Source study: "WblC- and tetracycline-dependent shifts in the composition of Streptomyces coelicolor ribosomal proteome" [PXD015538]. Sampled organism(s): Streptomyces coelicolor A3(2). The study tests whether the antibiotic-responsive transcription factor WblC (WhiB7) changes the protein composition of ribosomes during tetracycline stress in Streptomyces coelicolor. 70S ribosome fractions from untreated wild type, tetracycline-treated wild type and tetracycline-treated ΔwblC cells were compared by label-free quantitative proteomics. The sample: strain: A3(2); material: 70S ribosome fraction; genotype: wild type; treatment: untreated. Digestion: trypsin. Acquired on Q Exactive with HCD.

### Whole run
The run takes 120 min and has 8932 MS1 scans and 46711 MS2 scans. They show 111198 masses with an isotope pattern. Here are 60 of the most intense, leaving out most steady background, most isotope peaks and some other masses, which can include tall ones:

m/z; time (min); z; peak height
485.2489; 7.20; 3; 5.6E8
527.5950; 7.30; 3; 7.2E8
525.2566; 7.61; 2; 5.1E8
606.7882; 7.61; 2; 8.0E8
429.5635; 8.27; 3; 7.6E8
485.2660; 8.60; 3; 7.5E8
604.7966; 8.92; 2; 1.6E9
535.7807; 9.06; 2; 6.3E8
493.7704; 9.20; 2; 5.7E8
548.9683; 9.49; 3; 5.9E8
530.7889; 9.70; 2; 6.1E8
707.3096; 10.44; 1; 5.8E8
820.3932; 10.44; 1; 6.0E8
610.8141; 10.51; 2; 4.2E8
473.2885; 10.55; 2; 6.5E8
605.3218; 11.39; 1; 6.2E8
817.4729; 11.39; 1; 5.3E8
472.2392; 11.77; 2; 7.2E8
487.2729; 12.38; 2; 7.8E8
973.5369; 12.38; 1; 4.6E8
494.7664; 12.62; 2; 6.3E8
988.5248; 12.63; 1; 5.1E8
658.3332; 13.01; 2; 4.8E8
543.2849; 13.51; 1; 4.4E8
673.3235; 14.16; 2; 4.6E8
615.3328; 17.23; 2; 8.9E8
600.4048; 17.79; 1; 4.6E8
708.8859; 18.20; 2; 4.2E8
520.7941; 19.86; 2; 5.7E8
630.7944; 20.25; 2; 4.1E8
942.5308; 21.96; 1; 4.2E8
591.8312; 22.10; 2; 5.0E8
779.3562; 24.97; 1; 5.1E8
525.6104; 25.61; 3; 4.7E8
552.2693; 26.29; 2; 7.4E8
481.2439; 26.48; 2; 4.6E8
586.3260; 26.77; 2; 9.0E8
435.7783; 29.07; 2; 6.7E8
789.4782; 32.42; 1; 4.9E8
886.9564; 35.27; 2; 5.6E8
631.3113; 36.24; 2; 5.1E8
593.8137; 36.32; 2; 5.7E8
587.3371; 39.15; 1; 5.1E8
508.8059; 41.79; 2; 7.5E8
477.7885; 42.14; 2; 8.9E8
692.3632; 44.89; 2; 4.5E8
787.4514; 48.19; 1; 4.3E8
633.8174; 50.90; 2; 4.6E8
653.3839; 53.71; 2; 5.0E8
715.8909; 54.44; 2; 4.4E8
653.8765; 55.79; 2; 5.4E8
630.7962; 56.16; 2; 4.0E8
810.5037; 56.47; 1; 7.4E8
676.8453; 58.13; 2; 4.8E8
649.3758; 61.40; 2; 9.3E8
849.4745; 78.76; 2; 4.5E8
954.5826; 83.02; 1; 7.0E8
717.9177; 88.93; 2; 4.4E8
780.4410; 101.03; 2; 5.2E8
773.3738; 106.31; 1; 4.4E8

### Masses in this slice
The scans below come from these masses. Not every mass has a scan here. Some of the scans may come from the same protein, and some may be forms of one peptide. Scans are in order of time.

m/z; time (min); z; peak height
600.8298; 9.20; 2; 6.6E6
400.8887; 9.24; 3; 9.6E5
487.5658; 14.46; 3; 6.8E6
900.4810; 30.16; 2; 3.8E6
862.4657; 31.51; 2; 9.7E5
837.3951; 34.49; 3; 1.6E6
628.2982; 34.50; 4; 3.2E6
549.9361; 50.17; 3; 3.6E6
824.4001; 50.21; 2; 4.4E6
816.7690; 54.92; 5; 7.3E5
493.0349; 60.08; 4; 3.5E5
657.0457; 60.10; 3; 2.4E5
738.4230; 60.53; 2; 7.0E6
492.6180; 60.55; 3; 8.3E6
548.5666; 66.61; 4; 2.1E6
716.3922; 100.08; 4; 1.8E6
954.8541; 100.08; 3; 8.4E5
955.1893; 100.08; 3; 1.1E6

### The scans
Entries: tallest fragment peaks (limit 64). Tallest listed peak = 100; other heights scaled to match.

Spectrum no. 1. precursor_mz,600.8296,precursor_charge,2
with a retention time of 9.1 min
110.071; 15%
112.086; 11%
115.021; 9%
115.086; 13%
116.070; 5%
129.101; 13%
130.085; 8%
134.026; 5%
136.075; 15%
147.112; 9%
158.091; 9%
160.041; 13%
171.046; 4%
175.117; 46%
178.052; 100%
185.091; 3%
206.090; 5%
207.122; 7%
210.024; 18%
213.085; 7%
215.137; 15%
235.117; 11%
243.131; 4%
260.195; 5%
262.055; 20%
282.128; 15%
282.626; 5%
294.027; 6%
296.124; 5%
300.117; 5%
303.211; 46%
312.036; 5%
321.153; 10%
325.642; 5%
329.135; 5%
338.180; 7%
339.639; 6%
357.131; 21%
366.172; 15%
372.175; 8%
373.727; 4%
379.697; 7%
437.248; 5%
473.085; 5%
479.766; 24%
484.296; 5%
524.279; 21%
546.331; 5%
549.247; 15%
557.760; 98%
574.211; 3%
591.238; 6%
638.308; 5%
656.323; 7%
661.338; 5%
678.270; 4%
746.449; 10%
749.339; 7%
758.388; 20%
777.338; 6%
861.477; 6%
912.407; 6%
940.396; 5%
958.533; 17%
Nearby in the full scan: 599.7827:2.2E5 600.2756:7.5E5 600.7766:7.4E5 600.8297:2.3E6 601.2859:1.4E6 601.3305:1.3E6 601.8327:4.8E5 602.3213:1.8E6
Peak assignments:
mz,ion
175.117,y1
303.211,y2
546.331,y4
746.449,y6
373.727,y6^2+
861.477,y7
958.533,y8
479.766,y8^2+
243.131,b2
158.091,y1-NH3
215.137,a2
300.117,int PDS
656.323,int PDSIKD
112.086,immonium R-NH3
Peptide call: LEPDSIKDKR
P(correct): 0.99
Other possibilities: none
Protein: Cytochrome bc1 complex Rieske iron-sulfur subunit (qcrA, Q9X807)

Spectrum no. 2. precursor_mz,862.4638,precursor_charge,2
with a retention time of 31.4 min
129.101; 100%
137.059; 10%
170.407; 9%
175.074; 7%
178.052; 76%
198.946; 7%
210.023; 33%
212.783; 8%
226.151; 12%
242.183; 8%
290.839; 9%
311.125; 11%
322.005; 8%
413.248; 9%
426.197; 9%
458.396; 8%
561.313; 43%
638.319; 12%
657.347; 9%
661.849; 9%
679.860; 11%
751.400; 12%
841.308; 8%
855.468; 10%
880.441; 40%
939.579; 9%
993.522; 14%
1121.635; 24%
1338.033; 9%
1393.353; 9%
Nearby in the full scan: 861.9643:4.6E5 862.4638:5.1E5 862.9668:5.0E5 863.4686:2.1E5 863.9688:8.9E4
Peak assignments:
mz,ion
880.441,b7
993.522,b8
129.101,y1-H2O
Peptide call: KFELFTNLDAVKNGK
P(correct): 0.45
Other possibilities: none
Protein: Iron-siderophore binding lipoprotein (SCO0494, Q9RK12), if the peptide is right

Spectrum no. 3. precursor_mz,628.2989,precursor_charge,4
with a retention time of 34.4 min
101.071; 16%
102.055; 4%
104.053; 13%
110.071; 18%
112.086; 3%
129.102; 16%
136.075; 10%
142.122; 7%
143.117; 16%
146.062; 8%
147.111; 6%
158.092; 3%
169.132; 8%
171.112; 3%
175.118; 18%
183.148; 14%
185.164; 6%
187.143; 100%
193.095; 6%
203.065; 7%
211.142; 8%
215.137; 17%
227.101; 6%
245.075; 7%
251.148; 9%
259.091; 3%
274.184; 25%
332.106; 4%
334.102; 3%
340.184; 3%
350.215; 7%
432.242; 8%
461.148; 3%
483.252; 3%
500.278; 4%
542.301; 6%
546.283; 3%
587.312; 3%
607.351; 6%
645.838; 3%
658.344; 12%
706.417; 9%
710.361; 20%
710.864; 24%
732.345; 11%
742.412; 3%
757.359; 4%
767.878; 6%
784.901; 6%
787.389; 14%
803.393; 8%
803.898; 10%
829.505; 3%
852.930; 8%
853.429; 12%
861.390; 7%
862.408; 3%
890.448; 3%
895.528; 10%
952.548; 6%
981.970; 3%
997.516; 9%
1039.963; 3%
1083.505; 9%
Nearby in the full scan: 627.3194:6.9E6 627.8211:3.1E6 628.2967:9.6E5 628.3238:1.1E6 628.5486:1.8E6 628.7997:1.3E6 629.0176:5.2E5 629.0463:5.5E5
Peak assignments:
mz,ion
175.118,y1
274.184,y2
500.278,y4
587.312,y5
658.344,y6
787.389,y7
997.516,y9
645.838,y11^2+
710.361,y12^2+
767.878,y13^2+
803.393,y14^2+
852.930,y15^2+
981.970,y17^2+
215.137,b2
158.092,y1-NH3
483.252,y4-NH3
187.143,a2
143.117,int VA-CO
171.112,int VA
183.148,int PI-CO
203.065,int SD
211.142,int PI
227.101,int PE
245.075,int DE
259.091,int EE
332.106,int SDE
334.102,int MSD
340.184,int PIE
461.148,int SDEE
102.055,immonium E
104.053,immonium M
110.071,immonium H
112.086,immonium R-NH3
710.864,y12^2+ iso1
803.898,y14^2+ iso1
853.429,y15^2+ iso1
Peptide call: TLMSDEEVADERHPIEASPEVR
P(correct): 0.99
Other possibilities: none
Protein: Cytochrome bc1 complex Rieske iron-sulfur subunit (qcrA, Q9X807)

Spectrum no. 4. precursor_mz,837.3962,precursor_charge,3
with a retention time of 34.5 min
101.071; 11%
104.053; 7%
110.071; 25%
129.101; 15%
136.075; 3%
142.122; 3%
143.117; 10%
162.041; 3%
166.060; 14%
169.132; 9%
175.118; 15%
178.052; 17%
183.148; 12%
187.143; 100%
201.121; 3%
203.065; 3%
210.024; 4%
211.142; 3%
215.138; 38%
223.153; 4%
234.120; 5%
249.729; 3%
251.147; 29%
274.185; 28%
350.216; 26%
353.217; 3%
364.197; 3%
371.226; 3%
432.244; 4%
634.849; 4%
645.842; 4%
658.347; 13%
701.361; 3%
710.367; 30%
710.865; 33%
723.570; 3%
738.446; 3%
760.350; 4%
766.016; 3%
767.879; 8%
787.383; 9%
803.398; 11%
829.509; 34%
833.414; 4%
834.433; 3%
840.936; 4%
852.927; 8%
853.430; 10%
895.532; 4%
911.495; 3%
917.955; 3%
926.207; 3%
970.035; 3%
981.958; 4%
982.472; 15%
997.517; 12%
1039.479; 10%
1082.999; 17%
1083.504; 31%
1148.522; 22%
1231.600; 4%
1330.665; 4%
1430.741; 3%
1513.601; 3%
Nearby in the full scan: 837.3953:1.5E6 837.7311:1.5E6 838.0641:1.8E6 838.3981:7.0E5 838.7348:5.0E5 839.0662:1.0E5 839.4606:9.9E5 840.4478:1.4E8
Same neutral mass as scan 3, at another charge and at about the same time. Recurring here: that scan's y6, y7, y9, y11^2+, y12^2+, y13^2+, y14^2+ and y15^2+.
Peak assignments:
mz,ion
175.118,y1
274.185,y2
658.347,y6
787.383,y7
997.517,y9
645.842,y11^2+
710.367,y12^2+
767.879,y13^2+
803.398,y14^2+
852.927,y15^2+
1039.479,y18^2+
1082.999,y19^2+
1148.522,y20^2+
766.016,y20^3+
215.138,b2
701.361,y12-H2O^2+
187.143,a2
183.148,int PI-CO
203.065,int SD
211.142,int PI
104.053,immonium M
110.071,immonium H
710.865,y12^2+ iso1
853.430,y15^2+ iso1
1083.504,y19^2+ iso1
Peptide call: TLMSDEEVADERHPIEASPEVR
P(correct): 0.99
Other possibilities: none
Protein: Cytochrome bc1 complex Rieske iron-sulfur subunit (qcrA, Q9X807)

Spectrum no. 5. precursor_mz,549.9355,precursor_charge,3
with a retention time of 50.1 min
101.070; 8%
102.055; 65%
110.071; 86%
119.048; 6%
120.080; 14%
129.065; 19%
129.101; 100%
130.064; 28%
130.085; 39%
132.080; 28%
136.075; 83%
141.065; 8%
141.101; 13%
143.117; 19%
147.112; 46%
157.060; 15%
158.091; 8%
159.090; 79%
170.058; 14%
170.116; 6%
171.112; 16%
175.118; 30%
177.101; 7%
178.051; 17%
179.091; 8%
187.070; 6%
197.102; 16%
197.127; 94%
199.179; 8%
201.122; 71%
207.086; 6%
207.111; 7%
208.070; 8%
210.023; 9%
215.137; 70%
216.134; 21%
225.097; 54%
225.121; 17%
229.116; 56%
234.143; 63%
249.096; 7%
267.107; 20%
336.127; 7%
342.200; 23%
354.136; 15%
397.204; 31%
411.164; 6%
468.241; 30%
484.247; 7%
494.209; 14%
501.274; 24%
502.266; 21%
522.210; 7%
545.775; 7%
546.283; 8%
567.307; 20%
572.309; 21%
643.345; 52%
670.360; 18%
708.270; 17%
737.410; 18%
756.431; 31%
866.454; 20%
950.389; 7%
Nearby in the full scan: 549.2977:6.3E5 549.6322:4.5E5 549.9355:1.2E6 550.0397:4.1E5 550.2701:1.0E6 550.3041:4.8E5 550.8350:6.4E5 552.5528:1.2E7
Peak assignments:
mz,ion
147.112,y1
234.143,y2
397.204,y3
468.241,y4
567.307,y5
737.410,y7
866.454,y8
545.775,y10^2+
129.101,y1-H2O
130.085,y1-NH3
216.134,y2-H2O
225.121,b2-H2O
950.389,b8-H2O
102.055,a1
215.137,a2
143.117,int GI-CO
171.112,int GI
187.070,int EG
197.102,int SH-CO
207.086,int SH-H2O
225.097,int SH
249.096,int HE-H2O
267.107,int HE
336.127,int SHE-H2O
354.136,int SHE
110.071,immonium H
136.075,immonium Y
159.090,immonium W
Peptide call: ELEWSHEGIVAYSK
P(correct): 0.99
Other possibilities: none
Protein: Cytochrome bc1 complex Rieske iron-sulfur subunit (qcrA, Q9X807)

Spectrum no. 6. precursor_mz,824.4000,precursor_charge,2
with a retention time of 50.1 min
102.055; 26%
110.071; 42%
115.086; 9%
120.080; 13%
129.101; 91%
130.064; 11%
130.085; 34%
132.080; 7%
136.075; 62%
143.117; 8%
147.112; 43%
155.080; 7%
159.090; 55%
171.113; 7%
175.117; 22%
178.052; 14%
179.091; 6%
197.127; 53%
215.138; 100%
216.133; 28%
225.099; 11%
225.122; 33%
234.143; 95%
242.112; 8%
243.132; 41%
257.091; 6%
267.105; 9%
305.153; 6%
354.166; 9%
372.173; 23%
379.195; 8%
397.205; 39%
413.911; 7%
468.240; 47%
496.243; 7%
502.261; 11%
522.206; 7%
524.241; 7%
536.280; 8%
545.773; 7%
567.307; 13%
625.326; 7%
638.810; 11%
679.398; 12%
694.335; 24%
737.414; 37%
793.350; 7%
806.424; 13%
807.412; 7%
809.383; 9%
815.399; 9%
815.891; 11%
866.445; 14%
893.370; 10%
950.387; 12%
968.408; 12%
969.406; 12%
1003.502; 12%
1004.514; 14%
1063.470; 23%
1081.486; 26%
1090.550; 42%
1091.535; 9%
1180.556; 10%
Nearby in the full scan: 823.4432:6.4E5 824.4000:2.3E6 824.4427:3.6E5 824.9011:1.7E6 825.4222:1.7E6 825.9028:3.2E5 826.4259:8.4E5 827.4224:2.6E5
Same neutral mass as scan 5, in a different charge state and at about the same time. Recurring here: that scan's y1, y2, y3, y4, y5, y7, y8 and y10^2+.
Peak assignments:
mz,ion
147.112,y1
234.143,y2
397.205,y3
468.240,y4
567.307,y5
737.414,y7
866.445,y8
1003.502,y9
502.261,y9^2+
1090.550,y10
545.773,y10^2+
638.810,y11^2+
243.132,b2
372.173,b3
968.408,b8
1081.486,b9
1180.556,b10
129.101,y1-H2O
130.085,y1-NH3
216.133,y2-H2O
379.195,y3-H2O
694.335,y12-H2O^2+
225.122,b2-H2O
354.166,b3-H2O
893.370,b7-H2O
950.387,b8-H2O
1063.470,b9-H2O
102.055,a1
215.138,a2
815.399,precursor-H2O^2+
815.891,precursor-NH3^2+
143.117,int GI-CO
171.113,int GI
225.099,int SH
267.105,int HE
110.071,immonium H
136.075,immonium Y
159.090,immonium W
969.406,b8 iso1
Peptide call: ELEWSHEGIVAYSK
P(correct): 0.99
Other possibilities: none
Protein: Cytochrome bc1 complex Rieske iron-sulfur subunit (qcrA, Q9X807)

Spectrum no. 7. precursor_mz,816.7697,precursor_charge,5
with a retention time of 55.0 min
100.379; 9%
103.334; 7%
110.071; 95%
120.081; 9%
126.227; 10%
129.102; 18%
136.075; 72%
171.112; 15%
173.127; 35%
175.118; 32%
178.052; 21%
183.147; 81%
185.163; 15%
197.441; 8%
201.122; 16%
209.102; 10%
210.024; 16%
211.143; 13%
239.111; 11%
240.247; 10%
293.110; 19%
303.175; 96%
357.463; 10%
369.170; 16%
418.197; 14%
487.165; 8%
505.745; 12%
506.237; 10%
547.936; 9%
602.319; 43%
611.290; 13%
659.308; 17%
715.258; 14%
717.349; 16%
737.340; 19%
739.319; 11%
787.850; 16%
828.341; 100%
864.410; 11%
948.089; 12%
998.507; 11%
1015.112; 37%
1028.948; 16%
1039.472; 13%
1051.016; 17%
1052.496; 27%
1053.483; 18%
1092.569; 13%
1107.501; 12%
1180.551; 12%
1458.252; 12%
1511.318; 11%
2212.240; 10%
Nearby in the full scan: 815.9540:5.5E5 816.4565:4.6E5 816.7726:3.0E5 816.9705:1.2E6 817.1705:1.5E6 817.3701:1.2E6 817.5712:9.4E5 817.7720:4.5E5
Peak assignments:
mz,ion
175.118,y1
303.175,y3
418.197,y4
602.319,y6
717.349,y7
864.410,y8
1052.496,y10
1180.551,y11
659.308,y12^2+
739.319,y13^2+
787.850,y14^2+
948.089,y24^3+
611.290,b5
828.341,b7
1107.501,b10-H2O
173.127,int IS-CO
183.147,int PI-CO
201.122,int IS
209.102,int HA
211.143,int PI
239.111,int TH
293.110,int YE
110.071,immonium H
120.081,immonium F
136.075,immonium Y
Peptide call: IC[Carbamidomethyl]THVGC[Carbamidomethyl]PISLYEQQTHHALC[Carbamidomethyl]PC[Carbamidomethyl]HQSTFDLADGAR
P(correct): 0.90
Other possibilities: none
Protein: Cytochrome bc1 complex Rieske iron-sulfur subunit (qcrA, Q9X807)

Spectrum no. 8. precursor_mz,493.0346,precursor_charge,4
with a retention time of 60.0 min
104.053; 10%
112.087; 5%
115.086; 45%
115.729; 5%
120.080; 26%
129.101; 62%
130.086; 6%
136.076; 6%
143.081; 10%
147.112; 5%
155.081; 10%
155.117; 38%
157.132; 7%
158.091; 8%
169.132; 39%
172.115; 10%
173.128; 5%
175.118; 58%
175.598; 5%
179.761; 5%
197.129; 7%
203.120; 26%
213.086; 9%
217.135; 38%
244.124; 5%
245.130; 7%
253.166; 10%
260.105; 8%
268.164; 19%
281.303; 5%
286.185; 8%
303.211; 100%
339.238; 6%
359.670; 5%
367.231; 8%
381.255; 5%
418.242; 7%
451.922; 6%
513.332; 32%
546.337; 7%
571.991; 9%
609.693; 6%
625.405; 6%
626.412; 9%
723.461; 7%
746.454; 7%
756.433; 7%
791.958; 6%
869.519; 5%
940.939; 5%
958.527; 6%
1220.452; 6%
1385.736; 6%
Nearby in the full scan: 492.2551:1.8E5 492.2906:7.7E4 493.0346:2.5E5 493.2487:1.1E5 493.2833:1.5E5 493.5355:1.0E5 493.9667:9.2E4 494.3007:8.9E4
Against scan 1, this peptide measures about 768.46 Da heavier. The peaks in common include that scan's y1, y2, y4, y6 and y8.
Peak assignments:
mz,ion
175.118,y1
303.211,y2
418.242,y3
546.337,y4
746.454,y6
958.527,y8
791.958,y13^2+
571.991,y14^3+
609.693,y15^3+
143.081,b2
158.091,y1-NH3
286.185,y2-NH3
115.086,a2
104.053,immonium M
112.087,immonium R-NH3
Peptide call: AALMIIRLEPDSIKDKR
P(correct): 0.99
Other possibilities: none
Protein: Cytochrome bc1 complex Rieske iron-sulfur subunit (qcrA, Q9X807)

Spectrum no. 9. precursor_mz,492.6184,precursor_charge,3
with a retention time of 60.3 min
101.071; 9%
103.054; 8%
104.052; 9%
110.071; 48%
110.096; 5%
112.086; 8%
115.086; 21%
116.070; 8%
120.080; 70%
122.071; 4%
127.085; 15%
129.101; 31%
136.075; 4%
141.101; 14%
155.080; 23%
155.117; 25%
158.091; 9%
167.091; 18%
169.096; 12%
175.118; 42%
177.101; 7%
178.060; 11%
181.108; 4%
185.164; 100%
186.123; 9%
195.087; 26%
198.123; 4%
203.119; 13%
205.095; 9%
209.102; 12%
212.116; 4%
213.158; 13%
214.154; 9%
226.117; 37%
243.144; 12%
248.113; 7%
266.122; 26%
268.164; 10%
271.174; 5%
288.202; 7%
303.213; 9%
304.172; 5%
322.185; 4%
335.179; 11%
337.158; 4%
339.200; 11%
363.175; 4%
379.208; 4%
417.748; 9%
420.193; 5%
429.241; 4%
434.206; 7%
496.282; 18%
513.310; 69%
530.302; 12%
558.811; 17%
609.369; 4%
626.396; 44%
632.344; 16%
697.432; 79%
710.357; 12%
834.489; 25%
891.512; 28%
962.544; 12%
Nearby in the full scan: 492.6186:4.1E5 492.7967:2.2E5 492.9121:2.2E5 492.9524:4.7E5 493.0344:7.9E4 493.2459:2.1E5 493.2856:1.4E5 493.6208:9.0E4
Peak assignments:
mz,ion
175.118,y1
288.202,y2
513.310,y4
626.396,y5
697.432,y6
834.489,y7
417.748,y7^2+
891.512,y8
962.544,y9
530.302,y10^2+
558.811,y11^2+
632.344,y12^2+
213.158,b2
158.091,y1-NH3
271.174,y2-NH3
609.369,y5-NH3
496.282,b5-H2O
185.164,a2
127.085,int GP-CO
141.101,int PA-CO
155.080,int GP
167.091,int GH-CO
169.096,int PA
177.101,int FG-CO
181.108,int HA-CO
195.087,int GH
198.123,int PQ-CO
205.095,int FG
209.102,int HA
226.117,int PQ
266.122,int AGH
322.185,int HAL
337.158,int AGHA
339.200,int LPQ
363.175,int PAGH
379.208,int GHAL
101.071,immonium Q
110.071,immonium H
112.086,immonium R-NH3
120.080,immonium F
Peptide call: VIFGPAGHALPQLR
P(correct): 0.99
Other possibilities: none
Protein: Cytochrome bc1 complex Rieske iron-sulfur subunit (qcrA, Q9X807)

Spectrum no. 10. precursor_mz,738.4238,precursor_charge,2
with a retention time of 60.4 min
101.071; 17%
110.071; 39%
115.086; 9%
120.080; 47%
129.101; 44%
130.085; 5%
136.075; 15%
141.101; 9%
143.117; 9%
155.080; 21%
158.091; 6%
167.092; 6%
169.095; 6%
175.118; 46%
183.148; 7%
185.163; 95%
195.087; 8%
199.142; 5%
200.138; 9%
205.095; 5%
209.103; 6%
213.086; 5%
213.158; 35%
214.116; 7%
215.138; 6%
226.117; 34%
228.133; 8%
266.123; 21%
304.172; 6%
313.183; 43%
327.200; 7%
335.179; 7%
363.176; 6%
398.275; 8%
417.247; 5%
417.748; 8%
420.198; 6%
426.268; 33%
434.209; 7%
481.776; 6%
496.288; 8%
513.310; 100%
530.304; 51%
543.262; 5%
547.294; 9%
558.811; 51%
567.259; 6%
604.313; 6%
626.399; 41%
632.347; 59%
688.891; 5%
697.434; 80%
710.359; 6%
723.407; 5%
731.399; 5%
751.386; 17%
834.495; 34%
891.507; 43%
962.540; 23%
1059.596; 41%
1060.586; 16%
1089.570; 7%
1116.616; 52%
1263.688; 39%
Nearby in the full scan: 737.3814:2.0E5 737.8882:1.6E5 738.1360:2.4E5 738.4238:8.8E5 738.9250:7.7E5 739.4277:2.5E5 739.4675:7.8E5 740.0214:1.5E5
The same neutral mass as scan 9, at another charge and at about the same time. Shared peaks include that scan's y6, y7, y7^2+, y8, y9, y10^2+, y11^2+ and y12^2+.
Peak assignments:
mz,ion
175.118,y1
513.310,y4
626.399,y5
697.434,y6
834.495,y7
417.748,y7^2+
891.507,y8
962.540,y9
481.776,y9^2+
1059.596,y10
530.304,y10^2+
1116.616,y11
558.811,y11^2+
1263.688,y12
632.347,y12^2+
688.891,y13^2+
213.158,b2
417.247,b4
1060.586,b11
158.091,y1-NH3
496.288,b5-H2O
185.163,a2
141.101,int PA-CO
155.080,int GP
167.092,int GH-CO
169.095,int PA
195.087,int GH
205.095,int FG
209.103,int HA
226.117,int PQ
266.123,int AGH
363.176,int PAGH
434.209,int PAGHA
547.294,int PAGHAL
101.071,immonium Q
110.071,immonium H
120.080,immonium F
Peptide call: VIFGPAGHALPQLR
P(correct): 0.99
Other possibilities: none
Protein: Cytochrome bc1 complex Rieske iron-sulfur subunit (qcrA, Q9X807)

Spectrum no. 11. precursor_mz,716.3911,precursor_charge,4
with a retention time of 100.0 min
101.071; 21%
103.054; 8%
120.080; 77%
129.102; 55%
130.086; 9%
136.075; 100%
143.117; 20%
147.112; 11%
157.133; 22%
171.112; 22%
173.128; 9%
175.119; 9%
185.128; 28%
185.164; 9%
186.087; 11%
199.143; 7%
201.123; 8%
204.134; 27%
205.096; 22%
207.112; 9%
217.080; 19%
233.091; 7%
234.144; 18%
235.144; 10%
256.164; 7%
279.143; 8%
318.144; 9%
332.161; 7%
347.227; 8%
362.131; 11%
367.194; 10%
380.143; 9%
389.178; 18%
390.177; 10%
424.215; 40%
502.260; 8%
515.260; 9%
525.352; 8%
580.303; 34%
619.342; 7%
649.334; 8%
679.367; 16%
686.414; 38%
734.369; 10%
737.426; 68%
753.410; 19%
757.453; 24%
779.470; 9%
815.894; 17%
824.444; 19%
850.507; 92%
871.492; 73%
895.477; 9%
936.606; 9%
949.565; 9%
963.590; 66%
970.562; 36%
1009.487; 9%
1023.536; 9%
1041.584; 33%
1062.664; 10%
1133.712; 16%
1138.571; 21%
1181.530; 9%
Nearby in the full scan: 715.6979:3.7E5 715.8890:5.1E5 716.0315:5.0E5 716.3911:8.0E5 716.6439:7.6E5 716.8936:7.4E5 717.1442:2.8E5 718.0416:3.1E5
Peak assignments:
mz,ion
147.112,y1
234.144,y2
347.227,y3
753.410,y6
824.444,y7
895.477,y8
1023.536,y9
1138.571,y10
734.369,y13^2+
815.894,y14^2+
185.128,b2
256.164,b3
525.352,b5
737.426,b7
850.507,b8
963.590,b9
1062.664,b10
1133.712,b11
129.102,y1-H2O
130.086,y1-NH3
157.133,a2
143.117,int VA-CO
171.112,int VA
173.128,int LS-CO
201.123,int LS
217.080,int SE
362.131,int YSE-H2O
380.143,int YSE
101.071,immonium Q
136.075,immonium Y
Peptide call: IAALRPDLIVAVYSEIDQAAYDKLSK
P(correct): 0.99
Other possibilities: none
Protein: Iron-siderophore binding lipoprotein (SCO0494, Q9RK12)
Likely interfering peptide: FSFTALVVVGDGDGTVGVGYGK [z=3] - y2 204.134, y3 367.194, y4 424.215, y6 580.303, y11 1009.487, y13 1181.530

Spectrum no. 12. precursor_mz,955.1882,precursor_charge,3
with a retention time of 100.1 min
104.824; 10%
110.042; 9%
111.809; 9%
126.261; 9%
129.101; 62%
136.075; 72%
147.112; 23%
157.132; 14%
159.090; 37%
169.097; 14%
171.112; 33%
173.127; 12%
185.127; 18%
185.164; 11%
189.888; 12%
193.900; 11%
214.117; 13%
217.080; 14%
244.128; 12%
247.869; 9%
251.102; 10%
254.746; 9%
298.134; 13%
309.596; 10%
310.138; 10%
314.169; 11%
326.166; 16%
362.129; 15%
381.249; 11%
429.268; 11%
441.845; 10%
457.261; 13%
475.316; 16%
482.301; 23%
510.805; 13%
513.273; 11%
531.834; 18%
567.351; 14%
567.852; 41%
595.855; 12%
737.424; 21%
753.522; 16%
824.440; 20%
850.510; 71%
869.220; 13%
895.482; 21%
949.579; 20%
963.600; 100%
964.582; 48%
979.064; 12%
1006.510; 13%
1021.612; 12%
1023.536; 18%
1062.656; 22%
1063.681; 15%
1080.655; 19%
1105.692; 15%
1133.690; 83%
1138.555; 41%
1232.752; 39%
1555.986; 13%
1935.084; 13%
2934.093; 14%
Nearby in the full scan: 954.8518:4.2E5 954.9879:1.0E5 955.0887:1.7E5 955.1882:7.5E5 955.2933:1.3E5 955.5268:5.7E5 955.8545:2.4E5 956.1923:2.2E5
Peak assignments:
mz,ion
147.112,y1
475.316,y4
824.440,y7
895.482,y8
1023.536,y9
1138.555,y10
185.127,b2
737.424,b7
850.510,b8
963.600,b9
482.301,b9^2+
1062.656,b10
531.834,b10^2+
1133.690,b11
567.351,b11^2+
1232.752,b12
129.101,y1-H2O
1006.510,y9-NH3
157.132,a2
171.112,int VA
217.080,int SE
244.128,int DK
251.102,int YS
326.166,int PDL
136.075,immonium Y
567.852,b11^2+ iso1
Peptide call: IAALRPDLIVAVYSEIDQAAYDKLSK isolated at M+1
P(correct): 0.99
Other possibilities: none
Protein: Iron-siderophore binding lipoprotein (SCO0494, Q9RK12)

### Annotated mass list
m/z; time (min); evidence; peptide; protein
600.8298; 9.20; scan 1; LEPDSIKDKR; qcrA
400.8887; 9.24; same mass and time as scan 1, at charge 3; LEPDSIKDKR; qcrA
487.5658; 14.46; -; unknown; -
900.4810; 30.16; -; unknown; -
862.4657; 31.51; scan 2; KFELFTNLDAVKNGK (only a guess); Iron-siderophore binding lipoprotein (Q9RK12), if the peptide is right
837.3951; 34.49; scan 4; TLMSDEEVADERHPIEASPEVR; qcrA
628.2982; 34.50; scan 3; TLMSDEEVADERHPIEASPEVR; qcrA
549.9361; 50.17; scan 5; ELEWSHEGIVAYSK; qcrA
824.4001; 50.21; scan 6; ELEWSHEGIVAYSK; qcrA
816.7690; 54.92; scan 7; IC[Carbamidomethyl]THVGC[Carbamidomethyl]PISLYEQQTHHALC[Carbamidomethyl]PC[Carbamidomethyl]HQSTFDLADGAR; qcrA
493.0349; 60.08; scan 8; AALMIIRLEPDSIKDKR; qcrA
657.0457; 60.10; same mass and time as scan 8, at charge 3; AALMIIRLEPDSIKDKR; qcrA
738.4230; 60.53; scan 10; VIFGPAGHALPQLR; qcrA
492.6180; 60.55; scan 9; VIFGPAGHALPQLR; qcrA
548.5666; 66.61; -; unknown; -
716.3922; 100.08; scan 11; IAALRPDLIVAVYSEIDQAAYDKLSK; Iron-siderophore binding lipoprotein (Q9RK12)
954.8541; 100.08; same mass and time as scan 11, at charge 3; IAALRPDLIVAVYSEIDQAAYDKLSK; Iron-siderophore binding lipoprotein (Q9RK12)
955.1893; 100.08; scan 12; IAALRPDLIVAVYSEIDQAAYDKLSK isolated at M+1; Iron-siderophore binding lipoprotein (Q9RK12)

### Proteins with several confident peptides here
- Scans 1, 3, 4, 5, 6, 7, 8, 9 and 10: 6 peptides of Cytochrome bc1 complex Rieske iron-sulfur subunit (qcrA, Q9X807). These scans cover residues 122-143 and 247-326 of its 353 residues.